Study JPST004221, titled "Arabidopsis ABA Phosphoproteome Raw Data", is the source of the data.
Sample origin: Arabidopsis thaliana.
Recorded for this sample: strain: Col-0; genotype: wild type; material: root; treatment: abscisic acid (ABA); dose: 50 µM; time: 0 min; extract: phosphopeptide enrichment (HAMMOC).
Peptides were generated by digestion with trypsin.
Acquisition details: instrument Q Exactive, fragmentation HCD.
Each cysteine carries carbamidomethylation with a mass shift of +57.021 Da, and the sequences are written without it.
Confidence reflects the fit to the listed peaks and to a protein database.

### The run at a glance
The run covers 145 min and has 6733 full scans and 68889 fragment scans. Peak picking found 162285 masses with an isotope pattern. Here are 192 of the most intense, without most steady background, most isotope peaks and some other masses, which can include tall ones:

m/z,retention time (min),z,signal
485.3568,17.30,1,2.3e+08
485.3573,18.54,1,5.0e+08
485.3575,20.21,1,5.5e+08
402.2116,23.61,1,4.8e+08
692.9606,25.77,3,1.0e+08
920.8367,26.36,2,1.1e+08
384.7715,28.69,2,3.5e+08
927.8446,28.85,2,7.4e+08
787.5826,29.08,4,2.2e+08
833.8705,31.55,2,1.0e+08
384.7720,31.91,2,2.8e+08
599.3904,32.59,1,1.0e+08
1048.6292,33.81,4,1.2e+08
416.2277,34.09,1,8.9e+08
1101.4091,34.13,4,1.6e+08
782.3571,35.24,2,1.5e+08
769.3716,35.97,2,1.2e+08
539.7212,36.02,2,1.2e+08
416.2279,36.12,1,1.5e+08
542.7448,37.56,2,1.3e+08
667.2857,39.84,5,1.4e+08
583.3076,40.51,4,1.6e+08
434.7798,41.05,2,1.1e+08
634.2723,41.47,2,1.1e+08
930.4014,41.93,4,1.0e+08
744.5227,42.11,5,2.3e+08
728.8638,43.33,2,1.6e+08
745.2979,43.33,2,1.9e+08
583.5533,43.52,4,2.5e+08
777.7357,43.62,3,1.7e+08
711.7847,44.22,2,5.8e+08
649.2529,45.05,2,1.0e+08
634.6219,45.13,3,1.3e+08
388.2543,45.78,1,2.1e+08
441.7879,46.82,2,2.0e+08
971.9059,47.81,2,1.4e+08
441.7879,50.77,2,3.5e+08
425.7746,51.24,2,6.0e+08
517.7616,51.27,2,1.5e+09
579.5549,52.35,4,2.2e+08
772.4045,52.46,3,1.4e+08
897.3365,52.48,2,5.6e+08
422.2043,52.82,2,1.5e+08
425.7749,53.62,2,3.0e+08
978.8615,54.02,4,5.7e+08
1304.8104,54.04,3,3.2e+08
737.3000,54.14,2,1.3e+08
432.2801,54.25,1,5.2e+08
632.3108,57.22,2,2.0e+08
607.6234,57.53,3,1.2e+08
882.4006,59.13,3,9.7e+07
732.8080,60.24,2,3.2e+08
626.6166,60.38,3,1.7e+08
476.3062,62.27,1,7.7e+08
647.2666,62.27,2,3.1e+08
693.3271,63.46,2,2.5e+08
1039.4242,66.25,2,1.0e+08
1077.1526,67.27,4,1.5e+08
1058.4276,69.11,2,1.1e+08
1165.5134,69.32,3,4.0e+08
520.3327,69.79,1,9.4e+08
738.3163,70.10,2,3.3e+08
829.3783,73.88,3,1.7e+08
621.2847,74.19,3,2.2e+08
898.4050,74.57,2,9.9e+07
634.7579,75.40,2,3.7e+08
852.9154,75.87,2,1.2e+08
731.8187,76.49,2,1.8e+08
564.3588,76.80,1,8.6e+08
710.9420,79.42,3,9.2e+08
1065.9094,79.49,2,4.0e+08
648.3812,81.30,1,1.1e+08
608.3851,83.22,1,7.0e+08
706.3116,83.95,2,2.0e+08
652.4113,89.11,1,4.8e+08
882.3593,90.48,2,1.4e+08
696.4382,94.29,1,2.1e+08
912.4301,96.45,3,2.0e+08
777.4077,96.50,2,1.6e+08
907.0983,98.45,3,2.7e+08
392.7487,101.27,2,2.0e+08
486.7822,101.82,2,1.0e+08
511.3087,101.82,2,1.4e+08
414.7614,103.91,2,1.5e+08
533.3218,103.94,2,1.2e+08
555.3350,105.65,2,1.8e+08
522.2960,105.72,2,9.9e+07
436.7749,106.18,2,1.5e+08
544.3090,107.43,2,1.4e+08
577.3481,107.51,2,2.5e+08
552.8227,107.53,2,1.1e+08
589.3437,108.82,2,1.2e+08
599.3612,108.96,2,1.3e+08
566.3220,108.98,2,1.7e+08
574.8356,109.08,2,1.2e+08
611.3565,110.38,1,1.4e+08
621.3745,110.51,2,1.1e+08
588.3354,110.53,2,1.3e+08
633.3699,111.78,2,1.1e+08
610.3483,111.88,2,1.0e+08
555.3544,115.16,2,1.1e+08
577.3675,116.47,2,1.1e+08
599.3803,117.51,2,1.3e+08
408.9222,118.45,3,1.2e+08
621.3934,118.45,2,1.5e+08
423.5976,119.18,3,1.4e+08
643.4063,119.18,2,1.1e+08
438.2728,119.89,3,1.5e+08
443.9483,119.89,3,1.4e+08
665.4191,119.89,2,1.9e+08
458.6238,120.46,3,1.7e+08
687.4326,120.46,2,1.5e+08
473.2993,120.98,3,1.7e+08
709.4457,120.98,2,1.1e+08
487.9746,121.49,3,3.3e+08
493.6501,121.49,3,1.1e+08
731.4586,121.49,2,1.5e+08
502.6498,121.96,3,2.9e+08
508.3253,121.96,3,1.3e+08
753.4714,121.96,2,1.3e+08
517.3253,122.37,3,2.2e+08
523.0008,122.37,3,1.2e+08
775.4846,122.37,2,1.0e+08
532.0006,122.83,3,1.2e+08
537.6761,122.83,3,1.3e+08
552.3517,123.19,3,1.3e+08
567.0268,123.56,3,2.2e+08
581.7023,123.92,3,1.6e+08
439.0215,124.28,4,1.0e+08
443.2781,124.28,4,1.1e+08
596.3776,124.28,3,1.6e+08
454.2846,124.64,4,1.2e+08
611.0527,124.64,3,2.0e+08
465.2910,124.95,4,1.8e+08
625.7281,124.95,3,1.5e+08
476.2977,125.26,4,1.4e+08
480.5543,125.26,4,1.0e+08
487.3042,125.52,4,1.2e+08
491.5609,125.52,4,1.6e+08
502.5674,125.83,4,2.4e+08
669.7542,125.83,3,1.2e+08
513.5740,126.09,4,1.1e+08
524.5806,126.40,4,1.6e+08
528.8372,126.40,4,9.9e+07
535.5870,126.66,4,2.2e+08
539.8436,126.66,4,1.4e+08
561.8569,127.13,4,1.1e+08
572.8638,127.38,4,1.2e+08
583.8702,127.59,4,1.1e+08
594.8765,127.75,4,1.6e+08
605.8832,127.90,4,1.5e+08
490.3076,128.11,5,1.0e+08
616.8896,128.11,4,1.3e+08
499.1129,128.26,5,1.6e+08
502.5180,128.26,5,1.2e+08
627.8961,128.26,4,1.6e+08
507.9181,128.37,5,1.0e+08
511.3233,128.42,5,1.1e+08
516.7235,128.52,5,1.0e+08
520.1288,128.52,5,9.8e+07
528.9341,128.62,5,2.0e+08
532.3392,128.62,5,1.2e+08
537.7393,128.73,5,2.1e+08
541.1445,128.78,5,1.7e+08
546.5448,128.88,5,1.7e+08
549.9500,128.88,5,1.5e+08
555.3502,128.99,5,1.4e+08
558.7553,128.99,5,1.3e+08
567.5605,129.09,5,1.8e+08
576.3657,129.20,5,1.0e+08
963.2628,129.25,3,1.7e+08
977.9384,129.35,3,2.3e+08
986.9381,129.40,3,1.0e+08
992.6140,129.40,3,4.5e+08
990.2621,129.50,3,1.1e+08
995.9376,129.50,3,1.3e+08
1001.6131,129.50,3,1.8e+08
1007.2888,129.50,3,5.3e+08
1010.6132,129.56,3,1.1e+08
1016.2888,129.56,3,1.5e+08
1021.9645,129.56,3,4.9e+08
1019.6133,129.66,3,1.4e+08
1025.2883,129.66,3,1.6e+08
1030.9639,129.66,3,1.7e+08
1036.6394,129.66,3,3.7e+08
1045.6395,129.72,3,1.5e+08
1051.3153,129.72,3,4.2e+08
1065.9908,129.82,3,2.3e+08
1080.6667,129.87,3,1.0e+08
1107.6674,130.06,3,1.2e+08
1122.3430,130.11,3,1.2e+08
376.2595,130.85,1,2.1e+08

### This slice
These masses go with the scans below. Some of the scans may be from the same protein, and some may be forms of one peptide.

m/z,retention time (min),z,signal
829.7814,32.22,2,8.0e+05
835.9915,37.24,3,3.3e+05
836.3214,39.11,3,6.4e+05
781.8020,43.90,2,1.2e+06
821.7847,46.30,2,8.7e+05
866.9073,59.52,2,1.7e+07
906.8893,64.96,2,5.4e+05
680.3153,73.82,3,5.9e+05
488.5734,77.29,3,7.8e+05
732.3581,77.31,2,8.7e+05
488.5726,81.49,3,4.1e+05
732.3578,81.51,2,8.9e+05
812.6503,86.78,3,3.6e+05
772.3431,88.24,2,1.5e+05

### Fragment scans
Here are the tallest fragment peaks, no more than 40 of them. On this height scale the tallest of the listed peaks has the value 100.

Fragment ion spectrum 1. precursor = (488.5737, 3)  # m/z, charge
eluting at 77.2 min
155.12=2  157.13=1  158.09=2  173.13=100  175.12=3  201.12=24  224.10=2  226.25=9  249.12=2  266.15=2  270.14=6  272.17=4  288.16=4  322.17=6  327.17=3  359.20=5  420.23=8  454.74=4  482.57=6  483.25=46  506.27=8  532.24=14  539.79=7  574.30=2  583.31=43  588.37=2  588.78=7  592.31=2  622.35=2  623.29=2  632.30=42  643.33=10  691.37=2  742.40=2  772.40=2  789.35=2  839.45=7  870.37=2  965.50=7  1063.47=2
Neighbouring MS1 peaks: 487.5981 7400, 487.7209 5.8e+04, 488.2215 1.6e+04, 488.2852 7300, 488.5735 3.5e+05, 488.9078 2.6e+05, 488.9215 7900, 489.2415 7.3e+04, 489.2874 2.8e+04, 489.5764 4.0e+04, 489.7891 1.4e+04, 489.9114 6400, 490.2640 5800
Best match: SLSIGS[Phospho]PVHFSPR, probability 99%
Interpreted peaks:
  175.12 y1
  272.17 y2
  359.20 y3
  506.27 y4
  643.33 y5
  322.17 y5++
  742.40 y6
  839.45 y7
  420.23 y7++
  1063.47 y9
  532.24 y9++
  588.78 y10++
  632.30 y11++
  201.12 b2
  288.16 b3
  158.09 y1-NH3
  454.74 y8-H3PO4++
  965.50 y9-H3PO4
  483.25 y9-H3PO4++
  539.79 y10-H3PO4++
  583.31 y11-H3PO4++
  623.29 y11-H2O++
  270.14 b3-H2O
  173.13 a2
  482.57 precursor-H2O+++

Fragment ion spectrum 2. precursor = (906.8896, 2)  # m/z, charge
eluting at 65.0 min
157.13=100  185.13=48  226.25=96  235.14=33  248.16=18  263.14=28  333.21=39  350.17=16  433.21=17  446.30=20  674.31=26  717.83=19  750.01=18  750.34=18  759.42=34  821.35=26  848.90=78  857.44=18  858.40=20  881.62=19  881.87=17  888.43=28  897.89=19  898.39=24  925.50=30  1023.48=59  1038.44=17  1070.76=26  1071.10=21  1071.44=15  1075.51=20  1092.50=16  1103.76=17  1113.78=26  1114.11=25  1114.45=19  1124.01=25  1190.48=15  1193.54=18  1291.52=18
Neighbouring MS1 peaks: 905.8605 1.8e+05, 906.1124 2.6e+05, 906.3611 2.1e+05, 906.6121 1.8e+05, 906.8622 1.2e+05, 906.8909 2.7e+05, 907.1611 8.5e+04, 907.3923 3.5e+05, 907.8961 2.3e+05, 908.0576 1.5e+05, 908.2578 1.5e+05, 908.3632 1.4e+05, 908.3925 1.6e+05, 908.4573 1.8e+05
Best match: VYSTATS[Phospho]PS[Phospho]PSEISVK, probability 50%; VYSTATS[Phospho]PS[Phospho]PSELSVK, probability 50%
I/L variants: identical fragment masses.
Interpreted peaks (top candidate):
  333.21 y3
  446.30 y4
  759.42 y7
  1023.48 y9
  1190.48 y10
  1291.52 y11
  263.14 b2
  350.17 b3
  925.50 y9-H3PO4
  1092.50 y10-H3PO4
  1193.54 y11-H3PO4
  433.21 b4-H2O
  235.14 a2
  897.89 precursor-H2O++
  898.39 precursor-H2O++ isotope

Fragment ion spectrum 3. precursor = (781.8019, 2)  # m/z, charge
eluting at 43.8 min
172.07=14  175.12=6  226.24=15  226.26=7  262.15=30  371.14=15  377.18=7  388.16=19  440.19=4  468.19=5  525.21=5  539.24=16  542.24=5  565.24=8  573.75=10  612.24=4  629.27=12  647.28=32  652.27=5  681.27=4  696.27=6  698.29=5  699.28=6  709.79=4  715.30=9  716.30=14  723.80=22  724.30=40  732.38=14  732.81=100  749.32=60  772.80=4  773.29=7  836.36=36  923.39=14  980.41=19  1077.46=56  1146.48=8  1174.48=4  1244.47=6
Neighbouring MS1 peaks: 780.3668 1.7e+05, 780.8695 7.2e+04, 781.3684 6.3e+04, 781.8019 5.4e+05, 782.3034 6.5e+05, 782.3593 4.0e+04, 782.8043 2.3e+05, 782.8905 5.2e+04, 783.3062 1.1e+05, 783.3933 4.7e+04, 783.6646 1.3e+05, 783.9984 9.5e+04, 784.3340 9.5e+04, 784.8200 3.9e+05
Best match: GNFS[Phospho]PGSSPSGMDSR, probability 99%
Interpreted peaks:
  175.12 y1
  262.15 y2
  377.18 y3
  565.24 y5
  652.27 y6
  749.32 y7
  836.36 y8
  923.39 y9
  980.41 y10
  1077.46 y11
  539.24 y11++
  1244.47 y12
  696.27 y13++
  172.07 b2
  1146.48 y12-H3PO4
  573.75 y12-H3PO4++
  647.28 y13-H3PO4++
  388.16 b4-H3PO4
  542.24 b6-H3PO4
  629.27 b7-H3PO4
  716.30 b8-H3PO4
  732.81 precursor-H3PO4++
  772.80 precursor-H2O++
  773.29 precursor-NH3++

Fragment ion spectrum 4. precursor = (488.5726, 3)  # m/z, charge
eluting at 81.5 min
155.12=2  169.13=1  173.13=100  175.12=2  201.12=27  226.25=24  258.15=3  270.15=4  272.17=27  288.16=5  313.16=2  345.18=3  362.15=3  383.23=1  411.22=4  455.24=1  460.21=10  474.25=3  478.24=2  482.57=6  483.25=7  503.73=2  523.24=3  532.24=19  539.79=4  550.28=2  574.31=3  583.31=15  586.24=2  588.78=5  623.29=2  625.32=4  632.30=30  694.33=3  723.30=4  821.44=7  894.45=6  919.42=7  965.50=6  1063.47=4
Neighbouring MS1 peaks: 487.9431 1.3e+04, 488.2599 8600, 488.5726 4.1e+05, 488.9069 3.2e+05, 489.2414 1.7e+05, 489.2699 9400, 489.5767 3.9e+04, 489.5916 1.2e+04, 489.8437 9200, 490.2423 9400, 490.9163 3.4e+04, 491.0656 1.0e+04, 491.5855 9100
Same precursor as scan 1, but 4 min later. A modification may sit on another residue here, which would move the fragments between the two sites. Shared peaks include that scan's b2, b3, y1, y2, y9, y9++, y10++ and y11++.
Best match: SLSIGSPVHFS[Phospho]PR, probability 99%
Interpreted peaks:
  175.12 y1
  272.17 y2
  586.24 y4
  723.30 y5
  362.15 y5++
  919.42 y7
  460.21 y7++
  503.73 y8++
  1063.47 y9
  532.24 y9++
  588.78 y10++
  632.30 y11++
  201.12 b2
  288.16 b3
  625.32 y5-H3PO4
  313.16 y5-H3PO4++
  821.44 y7-H3PO4
  411.22 y7-H3PO4++
  965.50 y9-H3PO4
  483.25 y9-H3PO4++
  523.24 y9-H2O++
  539.79 y10-H3PO4++
  583.31 y11-H3PO4++
  623.29 y11-H2O++
  270.15 b3-H2O
  383.23 b4-H2O
  173.13 a2
  482.57 precursor-H2O+++
  258.15 internal-SIG
  345.18 internal-SIGS

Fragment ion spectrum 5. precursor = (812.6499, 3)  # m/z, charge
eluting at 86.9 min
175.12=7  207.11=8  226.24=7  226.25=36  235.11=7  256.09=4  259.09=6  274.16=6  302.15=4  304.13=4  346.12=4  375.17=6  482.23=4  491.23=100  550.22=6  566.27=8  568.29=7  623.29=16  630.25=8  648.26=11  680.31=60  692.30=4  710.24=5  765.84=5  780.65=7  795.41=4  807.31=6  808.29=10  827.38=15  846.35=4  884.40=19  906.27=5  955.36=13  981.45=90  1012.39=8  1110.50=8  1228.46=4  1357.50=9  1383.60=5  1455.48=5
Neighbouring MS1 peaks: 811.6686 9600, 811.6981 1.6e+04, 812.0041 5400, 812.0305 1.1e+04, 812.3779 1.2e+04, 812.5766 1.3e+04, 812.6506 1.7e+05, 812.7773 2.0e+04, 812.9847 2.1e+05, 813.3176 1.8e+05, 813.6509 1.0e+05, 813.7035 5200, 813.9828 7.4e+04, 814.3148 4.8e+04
Best match: SFS[Phospho]ASDACFGSEEPGFGGGGYNR, probability 60%; SFSAS[Phospho]DACFGSEEPGFGGGGYNR, probability 30%; S[Phospho]FSASDACFGSEEPGFGGGGYNR, probability 5%
Positional isomers that this scan does not fully resolve.
Interpreted peaks (top candidate):
  175.12 y1
  566.27 y5
  623.29 y6
  680.31 y7
  827.38 y8
  884.40 y9
  981.45 y10
  491.23 y10++
  1110.50 y11
  1383.60 y14
  692.30 y14++
  765.84 y15++
  235.11 b2
  906.27 b8
  1455.48 b13
  304.13 b3-H3PO4
  375.17 b4-H3PO4
  648.26 b7-H3PO4
  808.29 b8-H3PO4
  955.36 b9-H3PO4
  1012.39 b10-H3PO4
  1228.46 b12-H3PO4
  1357.50 b13-H3PO4
  207.11 a2
  259.09 internal-EE
  302.15 internal-PGF
  346.12 internal-SEE

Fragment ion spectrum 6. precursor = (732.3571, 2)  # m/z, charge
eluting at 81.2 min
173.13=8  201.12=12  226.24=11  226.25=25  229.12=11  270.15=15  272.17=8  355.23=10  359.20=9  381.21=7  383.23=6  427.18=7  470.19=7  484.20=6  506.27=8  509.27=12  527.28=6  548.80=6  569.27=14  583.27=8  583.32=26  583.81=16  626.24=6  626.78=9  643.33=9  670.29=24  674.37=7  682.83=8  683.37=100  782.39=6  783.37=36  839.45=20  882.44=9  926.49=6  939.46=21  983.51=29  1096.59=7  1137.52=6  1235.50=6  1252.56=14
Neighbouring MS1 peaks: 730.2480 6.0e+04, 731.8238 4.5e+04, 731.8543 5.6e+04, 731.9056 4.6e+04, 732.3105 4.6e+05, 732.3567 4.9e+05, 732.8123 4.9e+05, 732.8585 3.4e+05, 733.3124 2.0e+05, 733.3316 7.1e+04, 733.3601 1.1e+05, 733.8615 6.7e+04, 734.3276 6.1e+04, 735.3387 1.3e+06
The same neutral mass as scan 1, in a different charge state, but 4 min later. A modification may sit on another residue here, which would move the fragments between the two sites. The peaks in common include that scan's b2, y2, y3, y4, y5 and y7.
Best match: SLS[Phospho]IGSPVHFSPR, probability 98%
Interpreted peaks:
  272.17 y2
  359.20 y3
  506.27 y4
  643.33 y5
  839.45 y7
  926.49 y8
  983.51 y9
  1096.59 y10
  548.80 y10++
  201.12 b2
  270.15 b3-H3PO4
  383.23 b4-H3PO4
  527.28 b6-H3PO4
  173.13 a2
  683.37 precursor-H3PO4++

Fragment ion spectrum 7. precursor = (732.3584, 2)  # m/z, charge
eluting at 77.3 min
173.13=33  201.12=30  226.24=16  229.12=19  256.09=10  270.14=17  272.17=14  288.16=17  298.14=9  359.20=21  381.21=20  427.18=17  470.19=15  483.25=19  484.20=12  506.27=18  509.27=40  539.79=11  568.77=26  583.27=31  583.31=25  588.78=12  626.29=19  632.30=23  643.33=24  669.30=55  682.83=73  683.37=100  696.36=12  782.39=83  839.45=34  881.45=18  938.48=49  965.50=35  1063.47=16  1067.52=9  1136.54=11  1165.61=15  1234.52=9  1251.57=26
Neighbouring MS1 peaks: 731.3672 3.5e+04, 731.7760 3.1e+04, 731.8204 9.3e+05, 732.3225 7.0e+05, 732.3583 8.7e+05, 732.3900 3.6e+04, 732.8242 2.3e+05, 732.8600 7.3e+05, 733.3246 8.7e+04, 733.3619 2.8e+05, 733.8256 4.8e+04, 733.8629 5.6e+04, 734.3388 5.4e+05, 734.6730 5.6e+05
Same precursor as scan 6, but 4 min earlier. A modification may sit on another residue here, which would move the fragments between the two sites. The peaks in common include scan 6's b2, y2, y3, y4, y5 and y7.
Best match: SLSIGS[Phospho]PVHFSPR, probability 99%
Interpreted peaks:
  272.17 y2
  359.20 y3
  506.27 y4
  643.33 y5
  839.45 y7
  1063.47 y9
  588.78 y10++
  632.30 y11++
  201.12 b2
  288.16 b3
  965.50 y9-H3PO4
  483.25 y9-H3PO4++
  539.79 y10-H3PO4++
  1165.61 y11-H3PO4
  583.31 y11-H3PO4++
  270.14 b3-H2O
  173.13 a2
  683.37 precursor-H3PO4++

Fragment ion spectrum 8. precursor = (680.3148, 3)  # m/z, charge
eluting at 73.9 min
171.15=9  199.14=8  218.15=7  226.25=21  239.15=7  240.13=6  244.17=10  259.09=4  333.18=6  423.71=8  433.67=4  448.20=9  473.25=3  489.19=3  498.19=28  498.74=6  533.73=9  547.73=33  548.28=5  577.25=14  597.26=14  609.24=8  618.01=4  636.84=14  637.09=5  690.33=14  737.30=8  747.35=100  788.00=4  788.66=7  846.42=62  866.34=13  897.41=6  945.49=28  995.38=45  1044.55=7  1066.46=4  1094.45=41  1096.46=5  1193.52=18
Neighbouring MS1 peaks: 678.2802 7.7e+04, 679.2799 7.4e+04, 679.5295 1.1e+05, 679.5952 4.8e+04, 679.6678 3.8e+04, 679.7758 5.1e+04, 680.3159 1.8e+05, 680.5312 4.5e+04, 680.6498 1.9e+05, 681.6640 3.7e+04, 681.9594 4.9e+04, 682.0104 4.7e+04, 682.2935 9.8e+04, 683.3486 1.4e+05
Best match: ARS[Phospho]VDQEEVVVGLEDDAK, probability 99%
Interpreted peaks:
  218.15 y2
  333.18 y3
  448.20 y4
  577.25 y5
  690.33 y6
  747.35 y7
  846.42 y8
  423.71 y8++
  945.49 y9
  473.25 y9++
  1044.55 y10
  609.24 b5
  737.30 b6
  866.34 b7
  433.67 b7++
  995.38 b8
  498.19 b8++
  1094.45 b9
  547.73 b9++
  1193.52 b10
  597.26 b10++
  897.41 b8-H3PO4
  489.19 b8-H2O++
  498.74 b9-H3PO4++
  548.28 b10-H3PO4++
  1066.46 a9
  171.15 internal-VV-CO
  199.14 internal-VV
  259.09 internal-EE

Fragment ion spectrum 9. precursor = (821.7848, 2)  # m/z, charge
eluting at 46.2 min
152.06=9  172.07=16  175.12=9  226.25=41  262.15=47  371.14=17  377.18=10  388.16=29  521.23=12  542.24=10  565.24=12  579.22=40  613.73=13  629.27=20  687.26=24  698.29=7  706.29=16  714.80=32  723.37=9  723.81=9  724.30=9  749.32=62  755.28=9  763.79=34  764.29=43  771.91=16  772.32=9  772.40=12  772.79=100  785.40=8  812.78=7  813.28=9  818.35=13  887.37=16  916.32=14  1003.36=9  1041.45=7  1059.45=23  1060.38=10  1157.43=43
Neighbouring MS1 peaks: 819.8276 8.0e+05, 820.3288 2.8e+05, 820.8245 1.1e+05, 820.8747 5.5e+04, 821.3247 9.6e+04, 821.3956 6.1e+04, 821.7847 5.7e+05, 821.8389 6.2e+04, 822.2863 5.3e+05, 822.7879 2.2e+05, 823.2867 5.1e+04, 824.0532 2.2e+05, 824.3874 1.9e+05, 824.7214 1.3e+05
Relative to scan 3, the neutral mass is about 79.97 Da heavier. Recurring here: that scan's b2, y1, y2, y3, y5 and y7. Shifted by that mass, divided by the ion's charge: that scan's y8 to 916.32, y9 to 1003.36, y10 to 1060.38, y11 to 1157.43, y11++ to 579.22.
Best match: GNFS[Phospho]PGSS[Phospho]PSGMDSR, probability 99%
Interpreted peaks:
  175.12 y1
  262.15 y2
  377.18 y3
  565.24 y5
  749.32 y7
  916.32 y8
  1003.36 y9
  1060.38 y10
  1157.43 y11
  579.22 y11++
  172.07 b2
  818.35 y8-H3PO4
  1059.45 y11-H3PO4
  613.73 y12-H3PO4++
  687.26 y13-H3PO4++
  388.16 b4-H3PO4
  542.24 b6-H3PO4
  629.27 b7-H3PO4
  772.79 precursor-H3PO4++
  812.78 precursor-H2O++
  813.28 precursor-H2O++ isotope

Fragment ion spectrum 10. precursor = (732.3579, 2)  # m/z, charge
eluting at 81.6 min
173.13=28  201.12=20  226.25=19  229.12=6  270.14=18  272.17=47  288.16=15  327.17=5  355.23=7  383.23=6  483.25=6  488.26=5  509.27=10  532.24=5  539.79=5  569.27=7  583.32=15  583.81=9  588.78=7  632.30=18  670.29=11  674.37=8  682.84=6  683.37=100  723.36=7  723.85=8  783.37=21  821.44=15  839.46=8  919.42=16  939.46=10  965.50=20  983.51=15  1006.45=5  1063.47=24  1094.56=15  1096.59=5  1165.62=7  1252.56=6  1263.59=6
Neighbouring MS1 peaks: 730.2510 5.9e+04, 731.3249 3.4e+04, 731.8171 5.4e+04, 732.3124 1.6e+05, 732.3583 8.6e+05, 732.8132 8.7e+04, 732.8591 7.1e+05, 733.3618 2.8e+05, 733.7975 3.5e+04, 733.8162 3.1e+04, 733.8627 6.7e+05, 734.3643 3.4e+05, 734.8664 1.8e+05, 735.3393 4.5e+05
The same precursor as scan 7, but 4 min later. A modification may sit on another residue here, which would move the fragments between the two sites. Shared peaks include scan 7's b2, b3, y2, y9, y10++ and y11++.
Best match: SLSIGSPVHFS[Phospho]PR, probability 99%
Interpreted peaks:
  272.17 y2
  919.42 y7
  1006.45 y8
  1063.47 y9
  532.24 y9++
  588.78 y10++
  1263.59 y11
  632.30 y11++
  201.12 b2
  288.16 b3
  488.26 y4-H3PO4
  821.44 y7-H3PO4
  965.50 y9-H3PO4
  483.25 y9-H3PO4++
  539.79 y10-H3PO4++
  1165.62 y11-H3PO4
  270.14 b3-H2O
  383.23 b4-H2O
  1094.56 b11-H3PO4
  173.13 a2
  683.37 precursor-H3PO4++

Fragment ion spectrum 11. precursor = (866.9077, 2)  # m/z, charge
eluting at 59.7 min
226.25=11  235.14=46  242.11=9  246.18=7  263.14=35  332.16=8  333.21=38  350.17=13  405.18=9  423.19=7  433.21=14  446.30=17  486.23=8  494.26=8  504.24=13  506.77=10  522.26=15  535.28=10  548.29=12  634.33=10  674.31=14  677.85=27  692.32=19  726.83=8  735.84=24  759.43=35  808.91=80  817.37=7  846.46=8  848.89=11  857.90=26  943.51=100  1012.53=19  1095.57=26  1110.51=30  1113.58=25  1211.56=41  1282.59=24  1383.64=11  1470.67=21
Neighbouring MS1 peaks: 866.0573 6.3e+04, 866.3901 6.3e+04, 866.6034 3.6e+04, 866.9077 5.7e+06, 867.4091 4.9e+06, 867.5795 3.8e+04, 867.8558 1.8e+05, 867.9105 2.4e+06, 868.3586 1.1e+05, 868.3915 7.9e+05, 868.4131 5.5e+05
Best match: VYSTATS[Phospho]PSPSEISVK, probability 50%; VYSTATS[Phospho]PSPSELSVK, probability 50%
I/L variants: identical fragment masses.
Interpreted peaks (top candidate):
  246.18 y2
  333.21 y3
  446.30 y4
  759.43 y7
  846.46 y8
  943.51 y9
  1110.51 y10
  1211.56 y11
  1282.59 y12
  1383.64 y13
  692.32 y13++
  1470.67 y14
  735.84 y14++
  817.37 y15++
  263.14 b2
  350.17 b3
  522.26 b5
  1012.53 y10-H3PO4
  506.77 y10-H3PO4++
  1113.58 y11-H3PO4
  726.83 y14-H2O++
  332.16 b3-H2O
  433.21 b4-H2O
  504.24 b5-H2O
  235.14 a2
  494.26 a5
  857.90 precursor-H2O++
  423.19 internal-YSTA

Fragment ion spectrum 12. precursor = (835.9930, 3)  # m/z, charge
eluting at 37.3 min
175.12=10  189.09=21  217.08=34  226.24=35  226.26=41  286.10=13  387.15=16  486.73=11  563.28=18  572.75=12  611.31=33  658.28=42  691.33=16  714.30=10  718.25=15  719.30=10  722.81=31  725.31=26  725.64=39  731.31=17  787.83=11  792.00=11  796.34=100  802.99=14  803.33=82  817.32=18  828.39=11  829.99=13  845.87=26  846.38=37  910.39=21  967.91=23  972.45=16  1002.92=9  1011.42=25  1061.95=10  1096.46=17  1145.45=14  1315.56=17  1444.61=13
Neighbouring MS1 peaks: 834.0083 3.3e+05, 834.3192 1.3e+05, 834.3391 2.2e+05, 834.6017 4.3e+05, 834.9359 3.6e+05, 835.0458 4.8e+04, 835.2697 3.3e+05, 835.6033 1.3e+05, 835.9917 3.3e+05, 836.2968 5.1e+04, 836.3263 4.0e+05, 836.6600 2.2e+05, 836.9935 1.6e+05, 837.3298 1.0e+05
Best match: SES[Phospho]TSDEVFEGNGDSGHQSEATR, probability 95%
Interpreted peaks:
  175.12 y1
  563.28 y5
  691.33 y6
  828.39 y7
  972.45 y9
  486.73 y9++
  572.75 y11++
  1315.56 y13
  658.28 y13++
  1444.61 y14
  722.81 y14++
  796.34 y15++
  845.87 y16++
  910.39 y17++
  967.91 y18++
  1011.42 y19++
  1061.95 y20++
  1145.45 y21++
  217.08 b2
  787.83 y15-NH3++
  1002.92 y19-NH3++
  1096.46 y21-H3PO4++
  286.10 b3-H3PO4
  387.15 b4-H3PO4
  718.25 b7-H3PO4
  817.32 b8-H3PO4
  189.09 a2
  803.33 precursor-H3PO4+++
  829.99 precursor-H2O+++
  846.38 y16++ isotope

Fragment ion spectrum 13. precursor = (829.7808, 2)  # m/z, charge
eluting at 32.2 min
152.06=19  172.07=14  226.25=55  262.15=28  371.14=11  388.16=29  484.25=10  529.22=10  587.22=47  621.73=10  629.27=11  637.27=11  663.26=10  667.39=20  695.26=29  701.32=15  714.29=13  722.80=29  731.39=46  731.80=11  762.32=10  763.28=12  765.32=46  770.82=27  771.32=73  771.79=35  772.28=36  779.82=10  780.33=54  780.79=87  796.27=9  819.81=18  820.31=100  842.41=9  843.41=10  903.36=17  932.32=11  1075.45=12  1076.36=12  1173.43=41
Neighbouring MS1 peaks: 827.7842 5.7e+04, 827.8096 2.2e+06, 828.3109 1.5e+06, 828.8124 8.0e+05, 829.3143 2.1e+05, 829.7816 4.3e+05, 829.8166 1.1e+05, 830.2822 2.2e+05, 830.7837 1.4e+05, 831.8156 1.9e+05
Relative to scan 9, the neutral mass is about 15.99 Da heavier. Shared peaks include that scan's b2 and y2. Shifted by that mass, divided by the ion's charge: that scan's y7 to 765.32, y8 to 932.32, y11 to 1173.43, y11++ to 587.22.
Best match: GNFS[Phospho]PGSS[Phospho]PSGM[Oxidation]DSR, probability 99%
Interpreted peaks:
  262.15 y2
  765.32 y7
  932.32 y8
  1173.43 y11
  587.22 y11++
  172.07 b2
  701.32 y7-CH4SO
  1075.45 y11-H3PO4
  621.73 y12-H3PO4++
  695.26 y13-H3PO4++
  388.16 b4-H3PO4
  629.27 b7-H3PO4
  796.27 b8-H3PO4
  780.79 precursor-H3PO4++

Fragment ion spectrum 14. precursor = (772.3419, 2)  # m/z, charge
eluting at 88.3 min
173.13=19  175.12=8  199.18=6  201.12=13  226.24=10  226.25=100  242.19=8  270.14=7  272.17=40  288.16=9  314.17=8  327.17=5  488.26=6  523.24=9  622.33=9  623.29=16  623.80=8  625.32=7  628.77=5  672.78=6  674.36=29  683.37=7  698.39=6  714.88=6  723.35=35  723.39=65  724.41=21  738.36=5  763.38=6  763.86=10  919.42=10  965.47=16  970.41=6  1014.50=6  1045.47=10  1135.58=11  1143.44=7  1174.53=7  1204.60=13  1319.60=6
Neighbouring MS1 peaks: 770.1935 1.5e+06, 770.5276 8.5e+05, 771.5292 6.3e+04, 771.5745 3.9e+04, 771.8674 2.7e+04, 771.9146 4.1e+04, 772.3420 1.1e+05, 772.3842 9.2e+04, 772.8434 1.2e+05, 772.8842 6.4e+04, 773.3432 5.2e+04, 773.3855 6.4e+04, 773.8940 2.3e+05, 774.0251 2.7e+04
Against scan 7, this peptide measures about 79.97 Da heavier. The peaks in common include that scan's b2, b3 and y2. Moved by the same mass, divided by the ion's charge: that scan's y7 to 919.42, y9 to 1143.44, y10++ to 628.77.
Best match: SLSIGS[Phospho]PVHFS[Phospho]PR, probability 99%
Interpreted peaks:
  175.12 y1
  272.17 y2
  919.42 y7
  1143.44 y9
  628.77 y10++
  201.12 b2
  288.16 b3
  488.26 y4-H3PO4
  625.32 y5-H3PO4
  1045.47 y9-H3PO4
  523.24 y9-H3PO4++
  623.29 y11-H3PO4++
  270.14 b3-H2O
  1174.53 b11-H3PO4
  173.13 a2
  723.35 precursor-H3PO4++

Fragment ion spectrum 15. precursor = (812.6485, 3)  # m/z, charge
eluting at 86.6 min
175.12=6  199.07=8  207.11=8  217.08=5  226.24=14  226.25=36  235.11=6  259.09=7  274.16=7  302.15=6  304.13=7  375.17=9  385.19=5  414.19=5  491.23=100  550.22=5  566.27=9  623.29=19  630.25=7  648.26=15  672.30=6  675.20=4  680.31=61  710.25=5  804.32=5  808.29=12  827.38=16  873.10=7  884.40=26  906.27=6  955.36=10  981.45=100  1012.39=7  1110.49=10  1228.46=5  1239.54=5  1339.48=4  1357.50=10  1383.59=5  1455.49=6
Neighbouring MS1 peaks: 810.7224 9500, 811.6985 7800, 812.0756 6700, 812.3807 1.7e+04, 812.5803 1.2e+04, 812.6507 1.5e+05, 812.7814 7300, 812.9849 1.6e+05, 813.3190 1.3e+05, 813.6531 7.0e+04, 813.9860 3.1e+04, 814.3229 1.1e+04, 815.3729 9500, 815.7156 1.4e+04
Best match: SFS[Phospho]ASDACFGSEEPGFGGGGYNR, probability 65%; SFSAS[Phospho]DACFGSEEPGFGGGGYNR, probability 25%; S[Phospho]FSASDACFGSEEPGFGGGGYNR, probability 10%
Positional isomers that this scan does not fully resolve.
Interpreted peaks (top candidate):
  175.12 y1
  566.27 y5
  623.29 y6
  680.31 y7
  827.38 y8
  414.19 y8++
  884.40 y9
  981.45 y10
  491.23 y10++
  1110.49 y11
  1239.54 y12
  1383.59 y14
  235.11 b2
  675.20 b6
  906.27 b8
  1455.49 b13
  304.13 b3-H3PO4
  375.17 b4-H3PO4
  648.26 b7-H3PO4
  808.29 b8-H3PO4
  955.36 b9-H3PO4
  1012.39 b10-H3PO4
  1228.46 b12-H3PO4
  1357.50 b13-H3PO4
  207.11 a2
  199.07 internal-SE-H2O
  217.08 internal-SE
  259.09 internal-EE
  302.15 internal-PGF

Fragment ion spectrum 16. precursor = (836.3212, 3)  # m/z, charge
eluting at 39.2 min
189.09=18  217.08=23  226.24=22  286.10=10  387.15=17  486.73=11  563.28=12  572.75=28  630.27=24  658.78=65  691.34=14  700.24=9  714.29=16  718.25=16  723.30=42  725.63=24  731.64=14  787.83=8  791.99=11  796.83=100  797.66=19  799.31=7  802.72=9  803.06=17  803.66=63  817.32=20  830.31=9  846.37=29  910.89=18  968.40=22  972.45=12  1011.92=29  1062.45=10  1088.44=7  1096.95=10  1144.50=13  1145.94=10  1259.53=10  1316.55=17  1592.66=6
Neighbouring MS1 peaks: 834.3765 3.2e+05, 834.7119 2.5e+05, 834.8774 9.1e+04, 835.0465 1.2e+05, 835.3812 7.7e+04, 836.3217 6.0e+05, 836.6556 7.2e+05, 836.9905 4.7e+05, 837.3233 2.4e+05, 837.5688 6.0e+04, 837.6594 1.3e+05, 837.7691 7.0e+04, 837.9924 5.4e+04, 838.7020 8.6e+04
Against scan 12, this peptide measures about 0.98 Da heavier. Shared peaks include scan 12's b2, y5, y6, y9, y9++ and y11++. Shifted by that mass, divided by the ion's charge: that scan's y13 to 1316.55, y13++ to 658.78, y14++ to 723.30, y15++ to 796.83, y16++ to 846.37.
Best match: SES[Phospho]TSDEVFEGN[Deamidated]GDSGHQSEATR, probability 90%
Interpreted peaks:
  563.28 y5
  691.34 y6
  972.45 y9
  486.73 y9++
  1144.50 y11
  572.75 y11++
  1259.53 y12
  630.27 y12++
  1316.55 y13
  658.78 y13++
  723.30 y14++
  1592.66 y15
  796.83 y15++
  846.37 y16++
  910.89 y17++
  968.40 y18++
  1011.92 y19++
  1062.45 y20++
  1145.94 y21++
  217.08 b2
  714.29 y14-H2O++
  787.83 y15-H2O++
  1096.95 y21-H3PO4++
  286.10 b3-H3PO4
  387.15 b4-H3PO4
  718.25 b7-H3PO4
  817.32 b8-H3PO4
  189.09 a2
  803.66 precursor-H3PO4+++
  830.31 precursor-H2O+++

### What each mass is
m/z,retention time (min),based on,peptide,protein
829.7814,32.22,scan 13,GNFS[Phospho]PGSS[Phospho]PSGM[Oxidation]DSR,RNA-binding (RRM/RBD/RNP motifs) family protein (A0A1I9LQK5)
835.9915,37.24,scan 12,SES[Phospho]TSDEVFEGNGDSGHQSEATR,RNA-binding (RRM/RBD/RNP motifs) family protein (A0A1I9LQK5)
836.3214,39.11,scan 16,SES[Phospho]TSDEVFEGN[Deamidated]GDSGHQSEATR,RNA-binding (RRM/RBD/RNP motifs) family protein (A0A1I9LQK5)
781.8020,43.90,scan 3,GNFS[Phospho]PGSSPSGMDSR,RNA-binding (RRM/RBD/RNP motifs) family protein (A0A1I9LQK5)
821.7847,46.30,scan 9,GNFS[Phospho]PGSS[Phospho]PSGMDSR,RNA-binding (RRM/RBD/RNP motifs) family protein (A0A1I9LQK5)
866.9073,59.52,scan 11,VYSTATS[Phospho]PSPSEISVK (I or L uncertain),MJC20.7
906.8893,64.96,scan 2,VYSTATS[Phospho]PS[Phospho]PSEISVK (I or L uncertain),MJC20.7
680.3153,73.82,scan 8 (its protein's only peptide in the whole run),ARS[Phospho]VDQEEVVVGLEDDAK,RPP13 (rests on one peptide)
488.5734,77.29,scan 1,SLSIGS[Phospho]PVHFSPR,RNA-binding (RRM/RBD/RNP motifs) family protein (A0A1I9LQK5)
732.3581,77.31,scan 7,SLSIGS[Phospho]PVHFSPR,RNA-binding (RRM/RBD/RNP motifs) family protein (A0A1I9LQK5)
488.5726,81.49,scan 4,SLSIGSPVHFS[Phospho]PR,RNA-binding (RRM/RBD/RNP motifs) family protein (A0A1I9LQK5)
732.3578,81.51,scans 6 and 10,SLSIGSPVHFS[Phospho]PR,RNA-binding (RRM/RBD/RNP motifs) family protein (A0A1I9LQK5)
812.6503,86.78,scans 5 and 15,SFS[Phospho]ASDACFGSEEPGFGGGGYNR (site uncertain),RNA-binding (RRM/RBD/RNP motifs) family protein (A0A1I9LQK5)
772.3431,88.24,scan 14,SLSIGS[Phospho]PVHFS[Phospho]PR,RNA-binding (RRM/RBD/RNP motifs) family protein (A0A1I9LQK5)

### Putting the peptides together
- Scans 1, 3, 4, 5, 6, 7, 9, 10, 12, 13, 14, 15 and 16: 4 peptides of RNA-binding (RRM/RBD/RNP motifs) family protein (At3g21100, A0A1I9LQK5). These scans cover residues 190-212, 414-428, 486-498 and 507-529 of its 603 residues.